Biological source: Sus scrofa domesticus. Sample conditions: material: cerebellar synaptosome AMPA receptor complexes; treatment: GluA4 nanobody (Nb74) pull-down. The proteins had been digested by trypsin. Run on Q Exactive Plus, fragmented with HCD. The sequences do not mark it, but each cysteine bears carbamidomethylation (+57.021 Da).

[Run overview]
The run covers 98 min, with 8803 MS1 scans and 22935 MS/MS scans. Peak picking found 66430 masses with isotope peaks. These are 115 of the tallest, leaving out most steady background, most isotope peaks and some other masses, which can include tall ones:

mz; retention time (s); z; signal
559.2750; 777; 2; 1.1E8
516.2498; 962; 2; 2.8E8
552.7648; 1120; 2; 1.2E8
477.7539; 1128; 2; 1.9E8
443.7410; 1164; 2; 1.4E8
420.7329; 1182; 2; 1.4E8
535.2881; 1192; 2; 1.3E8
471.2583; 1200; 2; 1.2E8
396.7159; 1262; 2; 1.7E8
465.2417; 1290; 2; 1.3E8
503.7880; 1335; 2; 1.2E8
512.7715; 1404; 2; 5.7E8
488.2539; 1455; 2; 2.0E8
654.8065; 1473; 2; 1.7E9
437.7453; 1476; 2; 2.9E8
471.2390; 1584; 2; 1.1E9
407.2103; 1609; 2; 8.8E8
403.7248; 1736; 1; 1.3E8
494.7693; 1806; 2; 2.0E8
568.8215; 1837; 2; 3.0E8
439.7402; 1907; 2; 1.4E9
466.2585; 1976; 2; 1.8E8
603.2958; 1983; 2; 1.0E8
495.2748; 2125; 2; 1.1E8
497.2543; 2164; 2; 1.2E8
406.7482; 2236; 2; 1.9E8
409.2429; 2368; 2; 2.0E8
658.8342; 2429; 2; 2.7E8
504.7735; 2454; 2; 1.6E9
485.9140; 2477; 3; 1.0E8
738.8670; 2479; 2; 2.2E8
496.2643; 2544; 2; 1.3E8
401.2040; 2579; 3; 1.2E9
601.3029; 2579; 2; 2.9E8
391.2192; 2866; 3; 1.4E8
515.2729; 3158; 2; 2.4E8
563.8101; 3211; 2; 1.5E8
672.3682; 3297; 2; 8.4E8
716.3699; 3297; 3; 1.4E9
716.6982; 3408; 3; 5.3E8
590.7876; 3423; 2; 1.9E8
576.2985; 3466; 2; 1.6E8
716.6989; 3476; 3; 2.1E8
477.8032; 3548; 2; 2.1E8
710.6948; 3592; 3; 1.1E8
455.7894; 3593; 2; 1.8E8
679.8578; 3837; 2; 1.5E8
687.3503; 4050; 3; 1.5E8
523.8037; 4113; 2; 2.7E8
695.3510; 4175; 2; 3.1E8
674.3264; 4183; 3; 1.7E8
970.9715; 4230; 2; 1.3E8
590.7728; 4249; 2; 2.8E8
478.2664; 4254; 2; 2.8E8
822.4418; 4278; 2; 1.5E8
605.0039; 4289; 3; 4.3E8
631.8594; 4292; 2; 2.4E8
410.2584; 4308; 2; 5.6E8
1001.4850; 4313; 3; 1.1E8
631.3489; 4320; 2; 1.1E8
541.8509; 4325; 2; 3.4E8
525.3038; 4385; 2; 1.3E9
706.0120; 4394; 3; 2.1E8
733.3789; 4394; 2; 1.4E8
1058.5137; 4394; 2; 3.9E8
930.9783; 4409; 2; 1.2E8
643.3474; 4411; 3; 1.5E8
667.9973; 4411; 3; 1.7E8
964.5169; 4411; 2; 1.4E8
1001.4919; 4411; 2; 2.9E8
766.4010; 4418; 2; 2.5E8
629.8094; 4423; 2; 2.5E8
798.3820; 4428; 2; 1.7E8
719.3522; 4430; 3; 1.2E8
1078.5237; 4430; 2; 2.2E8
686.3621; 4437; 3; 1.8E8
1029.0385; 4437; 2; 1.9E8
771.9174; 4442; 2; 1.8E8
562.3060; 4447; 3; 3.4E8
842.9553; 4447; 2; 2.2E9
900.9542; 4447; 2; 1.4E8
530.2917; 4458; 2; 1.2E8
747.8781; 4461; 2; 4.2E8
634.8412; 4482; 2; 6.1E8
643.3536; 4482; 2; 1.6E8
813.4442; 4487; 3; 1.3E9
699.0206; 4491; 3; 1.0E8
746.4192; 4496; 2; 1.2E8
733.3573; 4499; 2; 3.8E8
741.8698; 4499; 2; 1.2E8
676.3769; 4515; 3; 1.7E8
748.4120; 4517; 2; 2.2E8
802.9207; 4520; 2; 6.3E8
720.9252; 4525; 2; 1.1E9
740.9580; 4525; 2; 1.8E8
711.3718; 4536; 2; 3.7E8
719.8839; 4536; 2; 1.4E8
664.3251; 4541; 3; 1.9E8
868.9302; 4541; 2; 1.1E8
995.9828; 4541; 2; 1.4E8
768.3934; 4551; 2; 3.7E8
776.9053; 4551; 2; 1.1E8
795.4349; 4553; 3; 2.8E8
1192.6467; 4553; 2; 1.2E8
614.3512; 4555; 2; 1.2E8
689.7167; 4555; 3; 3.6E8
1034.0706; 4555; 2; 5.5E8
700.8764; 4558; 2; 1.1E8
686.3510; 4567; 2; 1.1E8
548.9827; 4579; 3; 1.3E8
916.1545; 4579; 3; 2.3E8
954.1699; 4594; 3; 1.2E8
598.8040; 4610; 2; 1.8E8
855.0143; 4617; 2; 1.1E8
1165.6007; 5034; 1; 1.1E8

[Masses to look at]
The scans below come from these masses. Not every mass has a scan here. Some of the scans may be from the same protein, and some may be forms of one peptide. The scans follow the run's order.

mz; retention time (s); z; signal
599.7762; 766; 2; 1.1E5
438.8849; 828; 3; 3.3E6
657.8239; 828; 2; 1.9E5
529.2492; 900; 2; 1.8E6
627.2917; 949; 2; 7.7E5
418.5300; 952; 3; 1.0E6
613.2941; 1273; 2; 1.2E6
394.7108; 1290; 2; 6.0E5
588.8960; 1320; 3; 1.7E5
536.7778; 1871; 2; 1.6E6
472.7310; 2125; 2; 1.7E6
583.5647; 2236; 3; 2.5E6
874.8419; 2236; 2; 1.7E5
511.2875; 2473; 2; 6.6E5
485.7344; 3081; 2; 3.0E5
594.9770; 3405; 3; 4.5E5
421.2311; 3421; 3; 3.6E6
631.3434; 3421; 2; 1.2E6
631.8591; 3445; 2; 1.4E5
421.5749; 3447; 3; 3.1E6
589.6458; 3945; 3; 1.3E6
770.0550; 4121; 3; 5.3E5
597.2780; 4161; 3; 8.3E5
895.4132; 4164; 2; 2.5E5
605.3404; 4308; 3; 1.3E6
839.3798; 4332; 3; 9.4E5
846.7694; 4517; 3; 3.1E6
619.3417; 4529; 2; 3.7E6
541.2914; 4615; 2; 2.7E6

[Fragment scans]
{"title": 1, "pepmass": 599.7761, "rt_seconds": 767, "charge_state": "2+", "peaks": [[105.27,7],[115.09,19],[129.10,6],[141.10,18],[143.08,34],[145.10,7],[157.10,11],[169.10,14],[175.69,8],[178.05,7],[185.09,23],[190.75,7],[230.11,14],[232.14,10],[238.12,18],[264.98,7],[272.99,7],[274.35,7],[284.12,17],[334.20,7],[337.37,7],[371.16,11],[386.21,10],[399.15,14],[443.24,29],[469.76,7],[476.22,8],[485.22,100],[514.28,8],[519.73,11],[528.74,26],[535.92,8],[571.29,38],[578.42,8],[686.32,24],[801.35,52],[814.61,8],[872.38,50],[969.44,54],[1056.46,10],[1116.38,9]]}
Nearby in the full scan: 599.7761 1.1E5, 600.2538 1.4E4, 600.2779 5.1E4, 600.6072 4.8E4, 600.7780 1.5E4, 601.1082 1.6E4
Plausible peptides: {"AASPADDGAGPGGR": "99%"}
Marked peaks:
m/z 232.14: y(2)
m/z 386.21: y(4)
m/z 443.24: y(5)
m/z 514.28: y(6)
m/z 571.29: y(7)
m/z 686.32: y(8)
m/z 801.35: y(9)
m/z 872.38: y(10)
m/z 969.44: y(11)
m/z 485.22: y(11)++
m/z 1056.46: y(12)
m/z 528.74: y(12)++
m/z 143.08: b(2)
m/z 230.11: b(3)
m/z 476.22: y(11)-H2O++
m/z 519.73: y(12)-H2O++
m/z 115.09: a(2)
m/z 141.10: internal-PA-CO
m/z 157.10: internal-SP-CO
m/z 169.10: internal-PA
m/z 185.09: internal-SP
m/z 284.12: internal-PAD
m/z 371.16: internal-SPAD
m/z 399.15: internal-PADD

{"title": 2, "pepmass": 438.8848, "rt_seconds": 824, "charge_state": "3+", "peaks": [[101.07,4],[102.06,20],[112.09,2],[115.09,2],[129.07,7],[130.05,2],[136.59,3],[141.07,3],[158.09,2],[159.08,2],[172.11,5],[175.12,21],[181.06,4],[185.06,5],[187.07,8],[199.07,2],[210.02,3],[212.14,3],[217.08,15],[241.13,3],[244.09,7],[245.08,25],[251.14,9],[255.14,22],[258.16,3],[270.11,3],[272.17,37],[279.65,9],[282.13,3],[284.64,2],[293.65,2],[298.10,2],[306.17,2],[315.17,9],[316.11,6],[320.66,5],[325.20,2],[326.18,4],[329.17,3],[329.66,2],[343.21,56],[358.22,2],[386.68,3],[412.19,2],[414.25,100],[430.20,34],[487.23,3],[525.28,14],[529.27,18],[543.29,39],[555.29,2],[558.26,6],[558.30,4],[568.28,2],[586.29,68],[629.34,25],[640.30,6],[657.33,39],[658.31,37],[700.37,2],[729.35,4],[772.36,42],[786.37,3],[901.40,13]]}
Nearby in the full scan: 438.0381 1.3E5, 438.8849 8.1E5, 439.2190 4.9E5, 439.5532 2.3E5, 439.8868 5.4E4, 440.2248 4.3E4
Plausible peptides: {"TRGDVGADEAAPR": "99%"}
Marked peaks:
m/z 175.12: y(1)
m/z 272.17: y(2)
m/z 136.59: y(2)++
m/z 343.21: y(3)
m/z 172.11: y(3)++
m/z 414.25: y(4)
m/z 543.29: y(5)
m/z 658.31: y(6)
m/z 329.66: y(6)++
m/z 729.35: y(7)
m/z 786.37: y(8)
m/z 258.16: b(2)
m/z 158.09: b(3)++
m/z 430.20: b(4)
m/z 529.27: b(5)
m/z 586.29: b(6)
m/z 293.65: b(6)++
m/z 657.33: b(7)
m/z 329.17: b(7)++
m/z 772.36: b(8)
m/z 386.68: b(8)++
m/z 901.40: b(9)
m/z 255.14: y(2)-NH3
m/z 325.20: y(3)-H2O
m/z 326.18: y(3)-NH3
m/z 525.28: y(5)-H2O
m/z 241.13: b(2)-NH3
m/z 412.19: b(4)-H2O
m/z 568.28: b(6)-H2O
m/z 284.64: b(6)-H2O++
m/z 640.30: b(7)-NH3
m/z 320.66: b(7)-NH3++
m/z 558.30: a(6)
m/z 629.34: a(7)
m/z 101.07: internal-GA-CO
m/z 129.07: internal-GA
m/z 159.08: internal-AD-CO
m/z 187.07: internal-AD
m/z 217.08: internal-DE-CO
m/z 244.09: internal-GAD
m/z 245.08: internal-DE
m/z 298.10: internal-ADE-H2O
m/z 316.11: internal-ADE
m/z 102.06: E immonium
m/z 112.09: R-NH3 immonium

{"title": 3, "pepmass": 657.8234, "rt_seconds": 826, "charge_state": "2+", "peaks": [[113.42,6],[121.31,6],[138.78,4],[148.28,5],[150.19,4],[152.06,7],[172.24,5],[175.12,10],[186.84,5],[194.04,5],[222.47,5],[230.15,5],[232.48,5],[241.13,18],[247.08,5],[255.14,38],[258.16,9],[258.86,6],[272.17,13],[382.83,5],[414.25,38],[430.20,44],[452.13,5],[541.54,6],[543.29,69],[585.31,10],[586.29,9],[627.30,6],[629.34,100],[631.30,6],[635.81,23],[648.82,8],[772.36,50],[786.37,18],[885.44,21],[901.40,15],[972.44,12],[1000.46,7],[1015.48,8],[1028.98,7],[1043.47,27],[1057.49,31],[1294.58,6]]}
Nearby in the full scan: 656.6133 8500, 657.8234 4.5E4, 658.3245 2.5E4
Same neutral mass as scan 2, in a different charge state and at about the same time. The peaks in common include that scan's b(6), b(8), b(9), y(1), y(2), y(4), y(5) and y(8).
Plausible peptides: {"TRGDVGADEAAPR": "99%"}
Marked peaks:
m/z 175.12: y(1)
m/z 272.17: y(2)
m/z 414.25: y(4)
m/z 543.29: y(5)
m/z 786.37: y(8)
m/z 885.44: y(9)
m/z 1000.46: y(10)
m/z 1057.49: y(11)
m/z 258.16: b(2)
m/z 430.20: b(4)
m/z 586.29: b(6)
m/z 772.36: b(8)
m/z 901.40: b(9)
m/z 972.44: b(10)
m/z 1043.47: b(11)
m/z 255.14: y(2)-NH3
m/z 241.13: b(2)-NH3
m/z 1015.48: a(11)
m/z 648.82: precursor-H2O++

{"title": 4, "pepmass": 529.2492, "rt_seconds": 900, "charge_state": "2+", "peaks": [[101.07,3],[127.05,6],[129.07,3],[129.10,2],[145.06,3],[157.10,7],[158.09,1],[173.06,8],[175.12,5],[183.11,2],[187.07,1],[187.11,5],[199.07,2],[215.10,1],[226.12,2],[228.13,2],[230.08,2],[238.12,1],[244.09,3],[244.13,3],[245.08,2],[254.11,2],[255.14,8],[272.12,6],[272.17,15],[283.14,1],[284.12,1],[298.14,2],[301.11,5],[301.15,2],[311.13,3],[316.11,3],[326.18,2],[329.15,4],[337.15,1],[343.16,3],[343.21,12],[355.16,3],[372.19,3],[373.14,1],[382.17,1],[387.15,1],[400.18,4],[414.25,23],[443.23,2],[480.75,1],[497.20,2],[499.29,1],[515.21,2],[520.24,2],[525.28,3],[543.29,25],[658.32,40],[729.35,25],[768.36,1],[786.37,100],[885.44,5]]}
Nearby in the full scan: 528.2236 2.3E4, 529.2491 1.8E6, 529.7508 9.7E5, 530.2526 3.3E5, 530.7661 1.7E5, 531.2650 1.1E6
Compared with scan 3, the neutral mass is about 257.15 Da lighter. Recurring here: that scan's y(1), y(2), y(4), y(5), y(8) and y(9). Moved by the same mass: that scan's b(4) to 173.06 (b(2) here), b(6) to 329.15 (b(4) here), b(8) to 515.21 (b(6) here).
Plausible peptides: {"GDVGADEAAPR": "99%"}
Marked peaks:
m/z 175.12: y(1)
m/z 272.17: y(2)
m/z 343.21: y(3)
m/z 414.25: y(4)
m/z 543.29: y(5)
m/z 658.32: y(6)
m/z 729.35: y(7)
m/z 786.37: y(8)
m/z 885.44: y(9)
m/z 443.23: y(9)++
m/z 173.06: b(2)
m/z 272.12: b(3)
m/z 329.15: b(4)
m/z 400.18: b(5)
m/z 515.21: b(6)
m/z 158.09: y(1)-NH3
m/z 255.14: y(2)-NH3
m/z 326.18: y(3)-NH3
m/z 525.28: y(5)-H2O
m/z 768.36: y(8)-H2O
m/z 254.11: b(3)-H2O
m/z 311.13: b(4)-H2O
m/z 382.17: b(5)-H2O
m/z 497.20: b(6)-H2O
m/z 145.06: a(2)
m/z 244.13: a(3)
m/z 301.15: a(4)
m/z 372.19: a(5)
m/z 520.24: precursor-H2O++
m/z 101.07: internal-GA-CO
m/z 129.07: internal-GA
m/z 129.10: internal-VG-CO
m/z 157.10: internal-VG
m/z 187.07: internal-AD
m/z 187.11: internal-DV-CO
m/z 215.10: internal-DV
m/z 228.13: internal-VGA
m/z 244.09: internal-GAD
m/z 245.08: internal-DE
m/z 316.11: internal-ADE
m/z 343.16: internal-DVGA
m/z 373.14: internal-GADE
m/z 387.15: internal-ADEA

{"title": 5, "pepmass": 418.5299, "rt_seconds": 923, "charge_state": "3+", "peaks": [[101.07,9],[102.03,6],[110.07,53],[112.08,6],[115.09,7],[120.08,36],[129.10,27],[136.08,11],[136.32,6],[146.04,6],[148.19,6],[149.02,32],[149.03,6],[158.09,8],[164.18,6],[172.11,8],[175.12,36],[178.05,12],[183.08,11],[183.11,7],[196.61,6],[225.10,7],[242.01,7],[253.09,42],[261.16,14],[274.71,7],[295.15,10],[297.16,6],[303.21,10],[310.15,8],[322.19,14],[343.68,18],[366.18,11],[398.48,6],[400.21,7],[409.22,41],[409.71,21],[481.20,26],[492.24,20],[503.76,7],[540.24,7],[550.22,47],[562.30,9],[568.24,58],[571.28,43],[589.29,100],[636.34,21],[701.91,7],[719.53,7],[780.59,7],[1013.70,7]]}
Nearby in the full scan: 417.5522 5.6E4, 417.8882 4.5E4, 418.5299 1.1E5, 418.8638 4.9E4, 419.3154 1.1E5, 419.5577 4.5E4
Plausible peptides: {"HDIDSPPTSER": "99%"}
Marked peaks:
m/z 175.12: y(1)
m/z 492.24: y(4)
m/z 589.29: y(5)
m/z 295.15: y(5)++
m/z 343.68: y(6)++
m/z 253.09: b(2)
m/z 366.18: b(3)
m/z 481.20: b(4)
m/z 568.24: b(5)
m/z 158.09: y(1)-NH3
m/z 571.28: y(5)-H2O
m/z 550.22: b(5)-H2O
m/z 225.10: a(2)
m/z 540.24: a(5)
m/z 110.07: H immonium

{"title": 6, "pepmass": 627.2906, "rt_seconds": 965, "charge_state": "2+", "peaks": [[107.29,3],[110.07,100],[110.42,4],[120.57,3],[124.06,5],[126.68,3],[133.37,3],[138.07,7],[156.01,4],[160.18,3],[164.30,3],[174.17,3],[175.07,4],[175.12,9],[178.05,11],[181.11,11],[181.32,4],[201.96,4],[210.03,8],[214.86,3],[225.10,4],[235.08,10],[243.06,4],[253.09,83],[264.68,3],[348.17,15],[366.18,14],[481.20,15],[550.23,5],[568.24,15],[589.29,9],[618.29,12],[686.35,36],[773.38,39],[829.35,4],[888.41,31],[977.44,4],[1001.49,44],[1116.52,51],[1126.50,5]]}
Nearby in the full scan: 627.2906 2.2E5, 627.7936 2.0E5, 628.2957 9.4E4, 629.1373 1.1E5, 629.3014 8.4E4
Same neutral mass as scan 5, in a different charge state. Recurring here: that scan's b(2), b(3), b(4), b(5), y(1) and y(5).
Plausible peptides: {"HDIDSPPTSER": "99%"}
Marked peaks:
m/z 175.12: y(1)
m/z 589.29: y(5)
m/z 686.35: y(6)
m/z 773.38: y(7)
m/z 888.41: y(8)
m/z 1001.49: y(9)
m/z 1116.52: y(10)
m/z 253.09: b(2)
m/z 366.18: b(3)
m/z 481.20: b(4)
m/z 568.24: b(5)
m/z 235.08: b(2)-H2O
m/z 348.17: b(3)-H2O
m/z 550.23: b(5)-H2O
m/z 225.10: a(2)
m/z 618.29: precursor-H2O++
m/z 110.07: H immonium

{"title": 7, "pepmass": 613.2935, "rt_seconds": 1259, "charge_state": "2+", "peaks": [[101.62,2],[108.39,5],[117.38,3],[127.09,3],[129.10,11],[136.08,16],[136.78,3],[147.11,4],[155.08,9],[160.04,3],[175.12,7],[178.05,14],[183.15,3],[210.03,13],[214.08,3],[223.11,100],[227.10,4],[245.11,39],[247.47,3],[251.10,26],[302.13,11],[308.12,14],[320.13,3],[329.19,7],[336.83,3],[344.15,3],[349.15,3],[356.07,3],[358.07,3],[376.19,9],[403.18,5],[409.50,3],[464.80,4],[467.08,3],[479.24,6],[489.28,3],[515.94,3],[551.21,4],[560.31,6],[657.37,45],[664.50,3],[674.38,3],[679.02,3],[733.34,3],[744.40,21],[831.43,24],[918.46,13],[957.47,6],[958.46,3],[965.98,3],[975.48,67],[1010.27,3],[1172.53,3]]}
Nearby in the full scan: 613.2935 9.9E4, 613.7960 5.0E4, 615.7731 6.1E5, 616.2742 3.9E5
Plausible peptides: {"SYGSSSPALSNR": "99%"}
Marked peaks:
m/z 175.12: y(1)
m/z 376.19: y(3)
m/z 489.28: y(4)
m/z 560.31: y(5)
m/z 657.37: y(6)
m/z 329.19: y(6)++
m/z 744.40: y(7)
m/z 831.43: y(8)
m/z 918.46: y(9)
m/z 975.48: y(10)
m/z 251.10: b(2)
m/z 308.12: b(3)
m/z 957.47: y(10)-H2O
m/z 958.46: y(10)-NH3
m/z 479.24: y(10)-H2O++
m/z 551.21: b(6)-H2O
m/z 223.11: a(2)
m/z 136.08: Y immonium

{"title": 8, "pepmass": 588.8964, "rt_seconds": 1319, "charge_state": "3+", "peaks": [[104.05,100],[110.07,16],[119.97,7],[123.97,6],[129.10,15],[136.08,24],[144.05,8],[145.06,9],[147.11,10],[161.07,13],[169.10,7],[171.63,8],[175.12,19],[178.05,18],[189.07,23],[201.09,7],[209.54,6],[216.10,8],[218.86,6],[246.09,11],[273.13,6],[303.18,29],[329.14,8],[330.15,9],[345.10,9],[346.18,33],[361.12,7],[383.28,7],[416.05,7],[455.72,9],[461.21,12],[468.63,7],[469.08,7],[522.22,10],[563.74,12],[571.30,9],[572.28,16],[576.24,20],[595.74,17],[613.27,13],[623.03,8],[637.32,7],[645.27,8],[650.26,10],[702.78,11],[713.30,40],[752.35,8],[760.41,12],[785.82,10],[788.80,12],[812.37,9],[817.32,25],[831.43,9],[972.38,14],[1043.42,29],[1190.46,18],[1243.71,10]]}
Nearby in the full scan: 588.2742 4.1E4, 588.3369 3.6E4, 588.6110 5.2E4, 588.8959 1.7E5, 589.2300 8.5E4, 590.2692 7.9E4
Plausible peptides: {"MGGDDVM(+15.99)ACVHDDNGR": "99%"}
Marked peaks:
m/z 175.12: y(1)
m/z 346.18: y(3)
m/z 461.21: y(4)
m/z 576.24: y(5)
m/z 713.30: y(6)
m/z 812.37: y(7)
m/z 972.38: y(8)
m/z 1043.42: y(9)
m/z 522.22: y(9)++
m/z 1190.46: y(10)
m/z 595.74: y(10)++
m/z 645.27: y(11)++
m/z 702.78: y(12)++
m/z 788.80: y(14)++
m/z 817.32: y(15)++
m/z 189.07: b(2)
m/z 246.09: b(3)
m/z 361.12: b(4)
m/z 563.74: y(10)-CH4SO++
m/z 613.27: y(11)-CH4SO++
m/z 161.07: a(2)
m/z 345.10: internal-DDN
m/z 104.05: M immonium
m/z 110.07: H immonium

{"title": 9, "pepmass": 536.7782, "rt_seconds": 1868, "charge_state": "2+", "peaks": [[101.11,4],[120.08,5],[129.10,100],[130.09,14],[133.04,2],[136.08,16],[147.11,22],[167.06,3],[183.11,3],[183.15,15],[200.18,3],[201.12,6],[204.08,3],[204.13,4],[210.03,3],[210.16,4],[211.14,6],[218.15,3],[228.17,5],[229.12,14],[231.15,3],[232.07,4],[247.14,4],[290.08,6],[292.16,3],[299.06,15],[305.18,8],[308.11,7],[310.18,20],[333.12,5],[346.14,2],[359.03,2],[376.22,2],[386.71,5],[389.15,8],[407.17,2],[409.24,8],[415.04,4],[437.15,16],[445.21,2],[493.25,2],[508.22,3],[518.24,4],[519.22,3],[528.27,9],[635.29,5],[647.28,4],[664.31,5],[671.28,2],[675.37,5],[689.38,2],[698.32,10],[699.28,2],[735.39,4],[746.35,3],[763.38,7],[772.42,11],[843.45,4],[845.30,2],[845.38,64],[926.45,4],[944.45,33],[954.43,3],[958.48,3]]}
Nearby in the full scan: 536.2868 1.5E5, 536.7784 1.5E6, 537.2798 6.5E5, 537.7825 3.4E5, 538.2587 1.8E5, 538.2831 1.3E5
Plausible peptides: {"KVFCEVYK": "99%"}
Marked peaks:
m/z 147.11: y(1)
m/z 310.18: y(2)
m/z 409.24: y(3)
m/z 698.32: y(5)
m/z 845.38: y(6)
m/z 944.45: y(7)
m/z 228.17: b(2)
m/z 664.31: b(5)
m/z 763.38: b(6)
m/z 926.45: b(7)
m/z 129.10: y(1)-H2O
m/z 130.09: y(1)-NH3
m/z 292.16: y(2)-H2O
m/z 210.16: b(2)-H2O
m/z 211.14: b(2)-NH3
m/z 518.24: b(4)-NH3
m/z 647.28: b(5)-NH3
m/z 746.35: b(6)-NH3
m/z 101.11: a(1)
m/z 200.18: a(2)
m/z 735.39: a(6)
m/z 528.27: precursor-NH3++
m/z 201.12: internal-EV-CO
m/z 229.12: internal-EV
m/z 247.14: internal-VF
m/z 290.08: internal-CE
m/z 308.11: internal-FC
m/z 389.15: internal-CEV
m/z 407.17: internal-VFC
m/z 437.15: internal-FCE
m/z 120.08: F immonium
m/z 133.04: C(cam) immonium
m/z 136.08: Y immonium

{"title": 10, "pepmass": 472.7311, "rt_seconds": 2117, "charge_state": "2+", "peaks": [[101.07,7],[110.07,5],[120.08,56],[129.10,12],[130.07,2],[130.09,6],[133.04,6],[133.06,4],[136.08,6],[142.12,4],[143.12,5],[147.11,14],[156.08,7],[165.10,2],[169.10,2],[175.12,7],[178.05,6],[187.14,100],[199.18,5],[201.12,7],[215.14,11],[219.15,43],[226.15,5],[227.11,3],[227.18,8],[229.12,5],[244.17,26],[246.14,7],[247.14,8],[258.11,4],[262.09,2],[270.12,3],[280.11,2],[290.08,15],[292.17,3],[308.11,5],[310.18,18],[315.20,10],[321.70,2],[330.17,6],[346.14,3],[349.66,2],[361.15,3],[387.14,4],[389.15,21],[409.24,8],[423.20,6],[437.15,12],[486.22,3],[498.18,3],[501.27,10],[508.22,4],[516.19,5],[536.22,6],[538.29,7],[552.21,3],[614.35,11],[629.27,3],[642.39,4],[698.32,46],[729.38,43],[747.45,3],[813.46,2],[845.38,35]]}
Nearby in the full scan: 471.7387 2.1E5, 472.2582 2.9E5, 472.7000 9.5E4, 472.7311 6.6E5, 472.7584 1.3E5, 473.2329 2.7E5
Relative to scan 9, this peptide measures about 128.09 Da lighter. Recurring here: that scan's y(1), y(2), y(3), y(5) and y(6). Shifted by that mass: scan 9's b(5) to 536.22 (b(4) here).
Plausible peptides: {"VFCEVYK": "99%"}
Marked peaks:
m/z 147.11: y(1)
m/z 310.18: y(2)
m/z 409.24: y(3)
m/z 538.29: y(4)
m/z 698.32: y(5)
m/z 349.66: y(5)++
m/z 845.38: y(6)
m/z 423.20: y(6)++
m/z 247.14: b(2)
m/z 536.22: b(4)
m/z 129.10: y(1)-H2O
m/z 130.09: y(1)-NH3
m/z 292.17: y(2)-H2O
m/z 219.15: a(2)
m/z 508.22: a(4)
m/z 389.15: internal-CEV
m/z 437.15: internal-FCE
m/z 552.21: internal-CEVY
m/z 120.08: F immonium
m/z 133.04: C(cam) immonium
m/z 136.08: Y immonium

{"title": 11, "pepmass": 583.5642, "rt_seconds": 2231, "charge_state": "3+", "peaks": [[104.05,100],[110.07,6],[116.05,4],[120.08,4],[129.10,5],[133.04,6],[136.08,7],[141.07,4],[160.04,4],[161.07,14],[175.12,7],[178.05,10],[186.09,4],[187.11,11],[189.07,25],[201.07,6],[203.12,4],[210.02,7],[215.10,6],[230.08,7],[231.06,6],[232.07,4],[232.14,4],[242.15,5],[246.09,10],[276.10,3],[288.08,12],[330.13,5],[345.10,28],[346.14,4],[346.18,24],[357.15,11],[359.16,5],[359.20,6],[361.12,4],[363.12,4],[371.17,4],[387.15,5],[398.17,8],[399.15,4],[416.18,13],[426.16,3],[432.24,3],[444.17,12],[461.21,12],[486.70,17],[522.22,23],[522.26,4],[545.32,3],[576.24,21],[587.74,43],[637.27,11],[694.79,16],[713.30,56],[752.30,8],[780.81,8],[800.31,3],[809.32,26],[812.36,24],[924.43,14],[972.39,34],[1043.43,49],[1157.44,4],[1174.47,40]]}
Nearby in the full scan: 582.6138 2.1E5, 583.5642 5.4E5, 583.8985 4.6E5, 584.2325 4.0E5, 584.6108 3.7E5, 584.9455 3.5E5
Relative to scan 8, this peptide measures about 16.00 Da lighter. Shared peaks include scan 8's y(3), y(4), y(5), y(6), y(7), y(8), y(9) and y(9)++. Shifted by that mass, divided by the ion's charge: that scan's y(10) to 1174.47, y(10)++ to 587.74, y(11)++ to 637.27, y(12)++ to 694.79, y(14)++ to 780.81.
Plausible peptides: {"MGGDDVMACVHDDNGR": "99%"}
Marked peaks:
m/z 175.12: y(1)
m/z 232.14: y(2)
m/z 346.18: y(3)
m/z 461.21: y(4)
m/z 576.24: y(5)
m/z 713.30: y(6)
m/z 357.15: y(6)++
m/z 812.36: y(7)
m/z 972.39: y(8)
m/z 486.70: y(8)++
m/z 1043.43: y(9)
m/z 522.22: y(9)++
m/z 1174.47: y(10)
m/z 587.74: y(10)++
m/z 637.27: y(11)++
m/z 694.79: y(12)++
m/z 752.30: y(13)++
m/z 780.81: y(14)++
m/z 809.32: y(15)++
m/z 189.07: b(2)
m/z 246.09: b(3)
m/z 361.12: b(4)
m/z 1157.44: y(10)-NH3
m/z 800.31: y(15)-H2O++
m/z 161.07: a(2)
m/z 187.11: internal-DV-CO
m/z 215.10: internal-DV
m/z 230.08: internal-DN
m/z 231.06: internal-DD
m/z 232.07: internal-AC
m/z 288.08: internal-GDD
m/z 330.13: internal-DDV
m/z 345.10: internal-DDN
m/z 346.14: internal-DVM
m/z 363.12: internal-MAC
m/z 387.15: internal-GDDV
m/z 104.05: M immonium
m/z 110.07: H immonium
m/z 133.04: C(cam) immonium

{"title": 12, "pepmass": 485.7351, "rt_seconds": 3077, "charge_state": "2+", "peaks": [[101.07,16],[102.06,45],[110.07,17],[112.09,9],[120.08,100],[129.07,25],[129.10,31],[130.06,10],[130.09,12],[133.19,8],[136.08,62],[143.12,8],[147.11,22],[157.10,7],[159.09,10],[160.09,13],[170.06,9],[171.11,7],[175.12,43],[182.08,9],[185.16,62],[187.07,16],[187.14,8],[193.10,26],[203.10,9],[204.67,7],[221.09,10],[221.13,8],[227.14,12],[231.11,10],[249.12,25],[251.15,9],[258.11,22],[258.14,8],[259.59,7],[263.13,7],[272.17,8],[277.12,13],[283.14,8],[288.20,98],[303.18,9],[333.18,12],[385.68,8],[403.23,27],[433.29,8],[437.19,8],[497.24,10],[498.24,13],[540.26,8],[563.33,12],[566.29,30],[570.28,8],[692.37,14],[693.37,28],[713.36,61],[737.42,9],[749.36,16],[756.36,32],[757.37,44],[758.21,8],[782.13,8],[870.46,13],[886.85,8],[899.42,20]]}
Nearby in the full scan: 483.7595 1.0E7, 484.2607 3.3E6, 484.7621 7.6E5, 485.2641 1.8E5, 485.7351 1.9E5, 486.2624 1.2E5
Plausible peptides: {"AGEFYDLR": "99%"}
Marked peaks:
m/z 175.12: y(1)
m/z 288.20: y(2)
m/z 403.23: y(3)
m/z 566.29: y(4)
m/z 713.36: y(5)
m/z 899.42: y(7)
m/z 129.07: b(2)
m/z 258.11: b(3)
m/z 101.07: a(2)
m/z 187.07: internal-GE
m/z 249.12: internal-EF-CO
m/z 277.12: internal-EF
m/z 102.06: E immonium
m/z 112.09: R-NH3 immonium
m/z 120.08: F immonium
m/z 136.08: Y immonium

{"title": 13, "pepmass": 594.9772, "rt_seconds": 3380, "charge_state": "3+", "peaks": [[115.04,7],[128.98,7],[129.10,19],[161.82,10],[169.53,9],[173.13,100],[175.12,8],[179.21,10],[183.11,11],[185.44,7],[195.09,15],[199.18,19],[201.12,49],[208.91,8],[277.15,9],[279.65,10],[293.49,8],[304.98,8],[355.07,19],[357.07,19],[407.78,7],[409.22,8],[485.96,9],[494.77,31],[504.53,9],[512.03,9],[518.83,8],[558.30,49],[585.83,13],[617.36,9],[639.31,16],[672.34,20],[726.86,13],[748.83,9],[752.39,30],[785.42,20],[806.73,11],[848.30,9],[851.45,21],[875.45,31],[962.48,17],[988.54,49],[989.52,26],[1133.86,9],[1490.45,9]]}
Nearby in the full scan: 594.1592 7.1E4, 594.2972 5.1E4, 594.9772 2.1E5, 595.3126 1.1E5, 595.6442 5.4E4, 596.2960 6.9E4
Plausible peptides: {"GHITTEIVM(+15.99)LNPANTR": "99%"}
Marked peaks:
m/z 175.12: y(1)
m/z 558.30: y(5)
m/z 279.65: y(5)++
m/z 672.34: y(6)
m/z 785.42: y(7)
m/z 195.09: b(2)
m/z 409.22: b(4)
m/z 639.31: b(6)
m/z 752.39: b(7)
m/z 851.45: b(8)

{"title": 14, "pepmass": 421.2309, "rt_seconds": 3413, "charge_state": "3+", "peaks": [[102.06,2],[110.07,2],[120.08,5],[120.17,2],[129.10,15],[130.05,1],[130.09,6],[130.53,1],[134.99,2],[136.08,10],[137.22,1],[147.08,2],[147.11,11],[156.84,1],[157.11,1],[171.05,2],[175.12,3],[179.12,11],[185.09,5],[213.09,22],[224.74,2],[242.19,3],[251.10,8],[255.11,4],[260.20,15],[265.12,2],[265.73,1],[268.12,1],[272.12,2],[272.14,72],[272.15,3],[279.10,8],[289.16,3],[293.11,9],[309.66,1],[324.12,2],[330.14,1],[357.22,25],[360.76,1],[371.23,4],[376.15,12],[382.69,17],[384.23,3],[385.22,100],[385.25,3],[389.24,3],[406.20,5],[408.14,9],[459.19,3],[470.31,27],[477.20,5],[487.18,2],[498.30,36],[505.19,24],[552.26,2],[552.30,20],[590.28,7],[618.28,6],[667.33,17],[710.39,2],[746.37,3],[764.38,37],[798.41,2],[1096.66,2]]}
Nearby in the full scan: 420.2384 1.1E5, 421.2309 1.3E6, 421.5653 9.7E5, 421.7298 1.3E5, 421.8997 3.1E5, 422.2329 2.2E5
Plausible peptides: {"RDILPDYELK": "99%"}
Marked peaks:
m/z 147.11: y(1)
m/z 260.20: y(2)
m/z 389.24: y(3)
m/z 552.30: y(4)
m/z 667.33: y(5)
m/z 764.38: y(6)
m/z 382.69: y(6)++
m/z 272.14: b(2)
m/z 385.22: b(3)
m/z 498.30: b(4)
m/z 710.39: b(6)
m/z 129.10: y(1)-H2O
m/z 130.09: y(1)-NH3
m/z 242.19: y(2)-H2O
m/z 371.23: y(3)-H2O
m/z 746.37: y(6)-H2O
m/z 255.11: b(2)-NH3
m/z 357.22: a(3)
m/z 470.31: a(4)
m/z 185.09: internal-PD-CO
m/z 213.09: internal-PD
m/z 251.10: internal-DY-CO
m/z 265.12: internal-YE-CO
m/z 279.10: internal-DY
m/z 293.11: internal-YE
m/z 376.15: internal-PDY
m/z 406.20: internal-YEL
m/z 408.14: internal-DYE
m/z 505.19: internal-PDYE
m/z 618.28: internal-PDYEL
m/z 102.06: E immonium
m/z 136.08: Y immonium

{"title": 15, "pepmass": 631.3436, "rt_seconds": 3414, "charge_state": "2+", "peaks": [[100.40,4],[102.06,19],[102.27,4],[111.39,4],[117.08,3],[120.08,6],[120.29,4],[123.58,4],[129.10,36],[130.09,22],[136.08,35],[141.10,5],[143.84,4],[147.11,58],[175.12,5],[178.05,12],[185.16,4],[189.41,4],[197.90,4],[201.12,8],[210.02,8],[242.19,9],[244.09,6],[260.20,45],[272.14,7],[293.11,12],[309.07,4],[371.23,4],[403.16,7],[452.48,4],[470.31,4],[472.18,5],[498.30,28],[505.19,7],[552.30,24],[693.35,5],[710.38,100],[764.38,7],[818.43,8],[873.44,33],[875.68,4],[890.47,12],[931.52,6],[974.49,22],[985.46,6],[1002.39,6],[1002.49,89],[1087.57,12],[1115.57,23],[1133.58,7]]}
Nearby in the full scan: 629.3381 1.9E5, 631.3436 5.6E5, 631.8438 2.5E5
Same neutral mass as scan 14, at another charge and at about the same time. The peaks in common include that scan's b(2), b(4), b(6), y(1), y(2), y(4) and y(6).
Plausible peptides: {"RDILPDYELK": "99%"}
Marked peaks:
m/z 147.11: y(1)
m/z 260.20: y(2)
m/z 552.30: y(4)
m/z 764.38: y(6)
m/z 272.14: b(2)
m/z 498.30: b(4)
m/z 710.38: b(6)
m/z 873.44: b(7)
m/z 1002.49: b(8)
m/z 1115.57: b(9)
m/z 129.10: y(1)-H2O
m/z 130.09: y(1)-NH3
m/z 242.19: y(2)-H2O
m/z 371.23: y(3)-H2O
m/z 1087.57: y(9)-H2O
m/z 693.35: b(6)-NH3
m/z 985.46: b(8)-NH3
m/z 470.31: a(4)
m/z 974.49: a(8)
m/z 293.11: internal-YE
m/z 505.19: internal-PDYE
m/z 102.06: E immonium
m/z 136.08: Y immonium

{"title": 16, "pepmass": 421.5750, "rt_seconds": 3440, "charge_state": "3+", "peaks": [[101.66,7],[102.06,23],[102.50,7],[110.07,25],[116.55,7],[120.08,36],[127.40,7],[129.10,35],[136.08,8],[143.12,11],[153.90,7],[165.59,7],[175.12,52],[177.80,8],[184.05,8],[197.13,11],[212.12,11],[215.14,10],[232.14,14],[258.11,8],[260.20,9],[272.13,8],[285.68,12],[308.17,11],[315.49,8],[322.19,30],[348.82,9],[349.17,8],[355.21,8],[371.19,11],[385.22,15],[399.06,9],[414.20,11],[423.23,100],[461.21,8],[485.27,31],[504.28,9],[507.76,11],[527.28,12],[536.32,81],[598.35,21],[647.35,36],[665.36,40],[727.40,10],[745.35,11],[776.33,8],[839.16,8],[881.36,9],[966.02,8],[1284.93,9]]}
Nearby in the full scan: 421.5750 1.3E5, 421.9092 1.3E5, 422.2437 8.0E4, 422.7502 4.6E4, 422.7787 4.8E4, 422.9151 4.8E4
Plausible peptides: {"VKEAGIEITFR": "98%"}
Marked peaks:
m/z 175.12: y(1)
m/z 322.19: y(2)
m/z 423.23: y(3)
m/z 212.12: y(3)++
m/z 536.32: y(4)
m/z 665.36: y(5)
m/z 485.27: b(5)
m/z 598.35: b(6)
m/z 727.40: b(7)
m/z 647.35: y(5)-H2O
m/z 197.13: internal-IT-H2O
m/z 215.14: internal-IT
m/z 258.11: internal-EAG
m/z 371.19: internal-EAGI
m/z 102.06: E immonium
m/z 120.08: F immonium

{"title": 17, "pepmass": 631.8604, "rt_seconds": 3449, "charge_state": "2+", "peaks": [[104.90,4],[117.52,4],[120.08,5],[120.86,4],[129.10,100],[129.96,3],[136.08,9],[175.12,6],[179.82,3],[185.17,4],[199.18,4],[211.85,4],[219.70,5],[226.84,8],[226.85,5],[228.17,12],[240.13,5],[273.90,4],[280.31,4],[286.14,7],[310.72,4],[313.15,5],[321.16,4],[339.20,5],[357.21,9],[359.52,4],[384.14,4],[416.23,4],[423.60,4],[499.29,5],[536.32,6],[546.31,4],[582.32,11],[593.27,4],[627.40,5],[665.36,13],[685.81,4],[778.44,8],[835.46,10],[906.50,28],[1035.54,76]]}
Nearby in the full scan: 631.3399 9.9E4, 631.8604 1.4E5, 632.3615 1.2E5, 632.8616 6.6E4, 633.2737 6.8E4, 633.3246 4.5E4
Same neutral mass as scan 16, at another charge and at about the same time. The peaks in common include scan 16's y(1), y(4) and y(5).
Plausible peptides: {"VKEAGIEITFR": "99%"}
Marked peaks:
m/z 175.12: y(1)
m/z 536.32: y(4)
m/z 665.36: y(5)
m/z 778.44: y(6)
m/z 835.46: y(7)
m/z 906.50: y(8)
m/z 1035.54: y(9)
m/z 582.32: y(10)++
m/z 228.17: b(2)
m/z 357.21: b(3)
m/z 339.20: b(3)-H2O
m/z 120.08: F immonium

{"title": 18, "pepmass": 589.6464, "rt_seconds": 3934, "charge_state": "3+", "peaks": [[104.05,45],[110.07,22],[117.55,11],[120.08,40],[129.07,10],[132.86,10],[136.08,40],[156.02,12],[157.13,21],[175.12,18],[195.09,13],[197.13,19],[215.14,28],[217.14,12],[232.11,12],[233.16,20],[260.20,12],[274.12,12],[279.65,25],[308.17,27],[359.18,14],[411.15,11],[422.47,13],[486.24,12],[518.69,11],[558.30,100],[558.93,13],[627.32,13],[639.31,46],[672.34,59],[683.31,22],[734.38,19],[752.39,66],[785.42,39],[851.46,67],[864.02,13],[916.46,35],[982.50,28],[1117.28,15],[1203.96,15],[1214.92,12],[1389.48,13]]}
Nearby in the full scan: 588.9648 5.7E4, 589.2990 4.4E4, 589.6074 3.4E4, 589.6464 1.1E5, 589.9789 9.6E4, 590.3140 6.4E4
Against scan 13, this peptide measures about 15.99 Da lighter. The peaks in common include that scan's b(6), b(7), b(8), y(1), y(5), y(5)++, y(6) and y(7).
Plausible peptides: {"GHITTEIVMLNPANTR": "99%"}
Marked peaks:
m/z 175.12: y(1)
m/z 558.30: y(5)
m/z 279.65: y(5)++
m/z 672.34: y(6)
m/z 785.42: y(7)
m/z 916.46: y(8)
m/z 195.09: b(2)
m/z 308.17: b(3)
m/z 639.31: b(6)
m/z 752.39: b(7)
m/z 851.46: b(8)
m/z 982.50: b(9)
m/z 734.38: b(7)-H2O
m/z 197.13: internal-IT-H2O
m/z 215.14: internal-IT
m/z 359.18: internal-MLN
m/z 104.05: M immonium
m/z 110.07: H immonium

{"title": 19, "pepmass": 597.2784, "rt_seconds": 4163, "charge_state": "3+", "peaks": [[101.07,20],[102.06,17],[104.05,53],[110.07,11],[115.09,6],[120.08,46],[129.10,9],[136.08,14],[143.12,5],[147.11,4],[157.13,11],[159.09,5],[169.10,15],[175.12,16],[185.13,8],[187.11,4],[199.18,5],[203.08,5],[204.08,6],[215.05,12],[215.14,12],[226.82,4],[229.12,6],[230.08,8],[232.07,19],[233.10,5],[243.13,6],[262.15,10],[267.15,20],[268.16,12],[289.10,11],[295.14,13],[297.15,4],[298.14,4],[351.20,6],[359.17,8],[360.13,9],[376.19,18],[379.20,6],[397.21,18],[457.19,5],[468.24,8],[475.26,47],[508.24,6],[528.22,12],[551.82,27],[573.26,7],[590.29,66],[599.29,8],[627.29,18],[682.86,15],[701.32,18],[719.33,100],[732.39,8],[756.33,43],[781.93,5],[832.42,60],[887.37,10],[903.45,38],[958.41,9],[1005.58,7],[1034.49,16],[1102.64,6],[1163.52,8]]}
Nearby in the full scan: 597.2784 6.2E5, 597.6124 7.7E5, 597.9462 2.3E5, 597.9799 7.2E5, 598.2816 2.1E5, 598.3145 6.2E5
Plausible peptides: {"ACQPAVEMALEDVNSR": "99%"}
Marked peaks:
m/z 175.12: y(1)
m/z 262.15: y(2)
m/z 376.19: y(3)
m/z 475.26: y(4)
m/z 590.29: y(5)
m/z 719.33: y(6)
m/z 832.42: y(7)
m/z 903.45: y(8)
m/z 1034.49: y(9)
m/z 232.07: b(2)
m/z 360.13: b(3)
m/z 457.19: b(4)
m/z 528.22: b(5)
m/z 627.29: b(6)
m/z 756.33: b(7)
m/z 887.37: b(8)
m/z 958.41: b(9)
m/z 359.17: y(3)-NH3
m/z 573.26: y(5)-NH3
m/z 701.32: y(6)-H2O
m/z 204.08: a(2)
m/z 157.13: internal-AL-CO
m/z 169.10: internal-PA
m/z 185.13: internal-AL
m/z 203.08: internal-MA
m/z 215.14: internal-LE-CO
m/z 229.12: internal-VE
m/z 243.13: internal-LE
m/z 268.16: internal-PAV
m/z 289.10: internal-CQ
m/z 297.15: internal-QPA
m/z 397.21: internal-PAVE
m/z 599.29: internal-PAVEMA
m/z 101.07: Q immonium
m/z 102.06: E immonium
m/z 104.05: M immonium

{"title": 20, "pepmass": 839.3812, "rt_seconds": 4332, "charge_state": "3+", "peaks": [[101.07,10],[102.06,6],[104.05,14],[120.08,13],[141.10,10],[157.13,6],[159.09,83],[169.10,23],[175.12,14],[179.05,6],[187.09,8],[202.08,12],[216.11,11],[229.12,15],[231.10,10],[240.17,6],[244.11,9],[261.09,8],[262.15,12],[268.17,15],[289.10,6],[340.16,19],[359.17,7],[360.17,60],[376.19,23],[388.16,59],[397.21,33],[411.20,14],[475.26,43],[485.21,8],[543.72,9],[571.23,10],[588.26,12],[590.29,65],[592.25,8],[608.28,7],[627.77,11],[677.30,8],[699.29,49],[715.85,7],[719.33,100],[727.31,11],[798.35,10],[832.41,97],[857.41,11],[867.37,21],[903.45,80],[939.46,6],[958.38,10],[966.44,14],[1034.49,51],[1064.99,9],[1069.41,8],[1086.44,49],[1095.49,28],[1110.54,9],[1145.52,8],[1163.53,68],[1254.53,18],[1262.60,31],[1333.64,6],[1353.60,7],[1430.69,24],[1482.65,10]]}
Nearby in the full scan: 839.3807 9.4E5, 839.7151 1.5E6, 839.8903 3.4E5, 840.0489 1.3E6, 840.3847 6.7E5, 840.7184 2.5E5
Against scan 19, this peptide measures about 726.31 Da heavier. Shared peaks include scan 19's y(2), y(3), y(4), y(5), y(6), y(7), y(8) and y(9). Shifted by that mass: scan 19's b(2) to 958.38 (b(10) here), b(3) to 1086.44 (b(11) here), b(5) to 1254.53 (b(13) here), b(6) to 1353.60 (b(14) here), b(7) to 1482.65 (b(15) here).
Plausible peptides: {"SGGWPGGQACQPAVEMALEDVNSR": "99%"}
Marked peaks:
m/z 175.12: y(1)
m/z 262.15: y(2)
m/z 376.19: y(3)
m/z 475.26: y(4)
m/z 590.29: y(5)
m/z 719.33: y(6)
m/z 360.17: y(6)++
m/z 832.41: y(7)
m/z 903.45: y(8)
m/z 1034.49: y(9)
m/z 1163.53: y(10)
m/z 1262.60: y(11)
m/z 1333.64: y(12)
m/z 1430.69: y(13)
m/z 715.85: y(13)++
m/z 1064.99: y(20)++
m/z 202.08: b(3)
m/z 388.16: b(4)
m/z 485.21: b(5)
m/z 727.31: b(8)
m/z 798.35: b(9)
m/z 958.38: b(10)
m/z 1086.44: b(11)
m/z 1254.53: b(13)
m/z 1353.60: b(14)
m/z 1482.65: b(15)
m/z 359.17: y(3)-NH3
m/z 1145.52: y(10)-H2O
m/z 1069.41: b(11)-NH3
m/z 141.10: internal-PA-CO
m/z 169.10: internal-PA
m/z 216.11: internal-GW-CO
m/z 229.12: internal-VE
m/z 244.11: internal-GW
m/z 261.09: internal-EM
m/z 268.17: internal-PAV
m/z 289.10: internal-CQ
m/z 340.16: internal-PGGQ
m/z 397.21: internal-PAVE
m/z 411.20: internal-PGGQA
m/z 571.23: internal-PGGQAC
m/z 101.07: Q immonium
m/z 102.06: E immonium
m/z 104.05: M immonium
m/z 159.09: W immonium

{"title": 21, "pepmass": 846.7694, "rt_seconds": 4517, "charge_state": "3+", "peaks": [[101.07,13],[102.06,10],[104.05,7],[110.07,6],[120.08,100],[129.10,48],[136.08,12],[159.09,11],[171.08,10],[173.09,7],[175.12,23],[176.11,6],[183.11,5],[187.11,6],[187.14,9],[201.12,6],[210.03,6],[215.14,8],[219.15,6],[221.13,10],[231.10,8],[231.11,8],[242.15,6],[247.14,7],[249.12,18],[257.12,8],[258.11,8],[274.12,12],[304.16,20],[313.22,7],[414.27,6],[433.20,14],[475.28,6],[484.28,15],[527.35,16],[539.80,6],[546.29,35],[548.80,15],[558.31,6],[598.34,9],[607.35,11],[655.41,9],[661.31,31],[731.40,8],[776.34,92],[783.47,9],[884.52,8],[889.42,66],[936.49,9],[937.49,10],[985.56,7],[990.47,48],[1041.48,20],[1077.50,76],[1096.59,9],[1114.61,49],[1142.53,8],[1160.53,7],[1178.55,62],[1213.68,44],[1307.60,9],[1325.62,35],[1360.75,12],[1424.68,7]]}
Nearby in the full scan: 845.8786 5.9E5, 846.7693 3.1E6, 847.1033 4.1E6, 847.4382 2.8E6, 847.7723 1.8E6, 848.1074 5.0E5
Plausible peptides: {"KIATIQQTTEVFTSTLDDLEER": "99%"}
Marked peaks:
m/z 175.12: y(1)
m/z 304.16: y(2)
m/z 433.20: y(3)
m/z 546.29: y(4)
m/z 661.31: y(5)
m/z 776.34: y(6)
m/z 889.42: y(7)
m/z 990.47: y(8)
m/z 1077.50: y(9)
m/z 1178.55: y(10)
m/z 1325.62: y(11)
m/z 1424.68: y(12)
m/z 313.22: b(3)
m/z 414.27: b(4)
m/z 527.35: b(5)
m/z 655.41: b(6)
m/z 783.47: b(7)
m/z 884.52: b(8)
m/z 985.56: b(9)
m/z 1114.61: b(10)
m/z 1213.68: b(11)
m/z 607.35: b(11)++
m/z 1360.75: b(12)
m/z 731.40: b(13)++
m/z 1160.53: y(10)-H2O
m/z 1307.60: y(11)-H2O
m/z 484.28: b(9)-H2O++
m/z 1096.59: b(10)-H2O
m/z 548.80: b(10)-H2O++
m/z 598.34: b(11)-H2O++
m/z 173.09: internal-AT
m/z 187.14: internal-TI-CO
m/z 215.14: internal-TI
m/z 219.15: internal-VF-CO
m/z 221.13: internal-FT-CO
m/z 231.10: internal-TE
m/z 231.11: internal-FT-H2O
m/z 242.15: internal-IQ
m/z 247.14: internal-VF
m/z 249.12: internal-FT
m/z 257.12: internal-QQ
m/z 101.07: Q immonium
m/z 102.06: E immonium
m/z 120.08: F immonium

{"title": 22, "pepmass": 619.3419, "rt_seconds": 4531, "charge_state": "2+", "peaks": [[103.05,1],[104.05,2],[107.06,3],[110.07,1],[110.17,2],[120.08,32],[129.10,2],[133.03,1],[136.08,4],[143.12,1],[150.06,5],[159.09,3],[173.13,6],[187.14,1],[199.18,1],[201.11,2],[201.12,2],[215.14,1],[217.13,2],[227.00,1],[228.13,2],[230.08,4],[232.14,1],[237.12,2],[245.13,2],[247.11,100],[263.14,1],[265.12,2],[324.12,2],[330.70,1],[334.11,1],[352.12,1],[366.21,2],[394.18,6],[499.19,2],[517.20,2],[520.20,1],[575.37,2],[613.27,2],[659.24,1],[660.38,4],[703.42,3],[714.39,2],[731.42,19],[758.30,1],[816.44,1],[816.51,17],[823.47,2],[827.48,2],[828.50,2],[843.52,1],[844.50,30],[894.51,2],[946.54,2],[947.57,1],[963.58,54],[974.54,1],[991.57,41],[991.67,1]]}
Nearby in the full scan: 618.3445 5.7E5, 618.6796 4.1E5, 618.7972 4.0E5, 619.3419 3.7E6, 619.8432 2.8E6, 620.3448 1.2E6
Plausible peptides: {"RAVYIGALFPM": "99%"}
Marked peaks:
m/z 150.06: y(1)
m/z 247.11: y(2)
m/z 394.18: y(3)
m/z 660.38: b(6)
m/z 330.70: b(6)++
m/z 731.42: b(7)
m/z 366.21: b(7)++
m/z 844.50: b(8)
m/z 991.57: b(9)
m/z 714.39: b(7)-NH3
m/z 827.48: b(8)-NH3
m/z 974.54: b(9)-NH3
m/z 703.42: a(7)
m/z 816.51: a(8)
m/z 963.58: a(9)
m/z 217.13: internal-FP-CO
m/z 245.13: internal-FP
m/z 263.14: internal-VY
m/z 104.05: M immonium
m/z 120.08: F immonium
m/z 136.08: Y immonium

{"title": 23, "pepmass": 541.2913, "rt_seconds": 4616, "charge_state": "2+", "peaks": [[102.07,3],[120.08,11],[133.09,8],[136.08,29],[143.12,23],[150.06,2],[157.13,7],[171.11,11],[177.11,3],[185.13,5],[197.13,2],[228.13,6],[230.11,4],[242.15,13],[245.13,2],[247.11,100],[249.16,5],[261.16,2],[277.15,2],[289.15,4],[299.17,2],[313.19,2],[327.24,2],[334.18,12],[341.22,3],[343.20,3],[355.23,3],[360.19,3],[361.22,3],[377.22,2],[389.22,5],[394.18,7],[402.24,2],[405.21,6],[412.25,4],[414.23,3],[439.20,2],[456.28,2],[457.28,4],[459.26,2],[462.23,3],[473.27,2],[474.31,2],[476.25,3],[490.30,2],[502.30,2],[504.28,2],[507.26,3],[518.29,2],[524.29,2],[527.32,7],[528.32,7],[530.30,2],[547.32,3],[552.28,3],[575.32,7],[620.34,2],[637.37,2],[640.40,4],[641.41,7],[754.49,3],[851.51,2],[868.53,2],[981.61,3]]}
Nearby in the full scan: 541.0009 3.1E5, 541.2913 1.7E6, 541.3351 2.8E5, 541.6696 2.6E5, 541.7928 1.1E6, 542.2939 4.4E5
Against scan 22, this peptide measures about 156.10 Da lighter. The peaks in common include scan 22's y(1), y(2) and y(3). Shifted by that mass: that scan's b(6) to 504.28 (b(5) here), b(7) to 575.32 (b(6) here).
Plausible peptides: {"AVYIGALFPM": "99%"}
Marked peaks:
m/z 150.06: y(1)
m/z 247.11: y(2)
m/z 394.18: y(3)
m/z 507.26: y(4)
m/z 171.11: b(2)
m/z 334.18: b(3)
m/z 504.28: b(5)
m/z 575.32: b(6)
m/z 143.12: a(2)
m/z 547.32: a(6)
m/z 157.13: internal-AL-CO
m/z 185.13: internal-AL
m/z 242.15: internal-IGA
m/z 245.13: internal-FP
m/z 249.16: internal-YI-CO
m/z 261.16: internal-LF
m/z 277.15: internal-YI
m/z 355.23: internal-IGAL
m/z 389.22: internal-GALF
m/z 405.21: internal-YIGA
m/z 120.08: F immonium
m/z 136.08: Y immonium

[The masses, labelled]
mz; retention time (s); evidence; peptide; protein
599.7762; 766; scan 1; AASPADDGAGPGGR; FRRS1L
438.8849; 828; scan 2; TRGDVGADEAAPR; FRRS1L
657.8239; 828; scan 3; TRGDVGADEAAPR; FRRS1L
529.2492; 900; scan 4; GDVGADEAAPR; FRRS1L
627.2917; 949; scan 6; HDIDSPPTSER; FRRS1L
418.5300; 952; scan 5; HDIDSPPTSER; FRRS1L
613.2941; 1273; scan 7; SYGSSSPALSNR; GABBR1
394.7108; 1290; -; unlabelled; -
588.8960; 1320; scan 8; MGGDDVM(+15.99)ACVHDDNGR; FRRS1L
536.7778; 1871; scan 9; KVFCEVYK; GABBR1
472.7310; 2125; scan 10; VFCEVYK; GABBR1
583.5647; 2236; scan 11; MGGDDVMACVHDDNGR; FRRS1L
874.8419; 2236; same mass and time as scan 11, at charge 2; MGGDDVMACVHDDNGR; FRRS1L
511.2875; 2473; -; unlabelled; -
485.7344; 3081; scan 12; AGEFYDLR; FRRS1L
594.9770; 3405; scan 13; GHITTEIVM(+15.99)LNPANTR; GABBR1
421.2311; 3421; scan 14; RDILPDYELK; GABBR1
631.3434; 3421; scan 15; RDILPDYELK; GABBR1
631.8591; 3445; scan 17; VKEAGIEITFR; GABBR1
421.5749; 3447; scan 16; VKEAGIEITFR; GABBR1
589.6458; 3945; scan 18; GHITTEIVMLNPANTR; GABBR1
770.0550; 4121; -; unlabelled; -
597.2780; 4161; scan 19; ACQPAVEMALEDVNSR; GABBR1
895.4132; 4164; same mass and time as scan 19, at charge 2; ACQPAVEMALEDVNSR; GABBR1
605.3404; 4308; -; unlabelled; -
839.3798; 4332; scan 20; SGGWPGGQACQPAVEMALEDVNSR; GABBR1
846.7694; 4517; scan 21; KIATIQQTTEVFTSTLDDLEER; GABBR1
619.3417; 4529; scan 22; RAVYIGALFPM; GABBR1
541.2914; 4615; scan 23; AVYIGALFPM; GABBR1

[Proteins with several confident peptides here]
- Scans 1, 2, 3, 4, 5, 6, 8, 11 and 12: 6 peptides of Ferric chelate reductase 1 like (FRRS1L, A0A4X1VBQ4). These scans cover residues 27-40, 46-58, 67-74, 154-169 and 242-252 of its 293 residues.
- Scans 7, 9, 10, 13, 14, 15, 16, 17, 18, 19, 20, 21, 22 and 23: 11 peptides of Gamma-aminobutyric acid type B receptor subunit 1 (GABBR1, A0A8D0TW34). These scans cover residues 171-215, 269-280, 311-343, 376-383 and 424-439 of its 965 residues.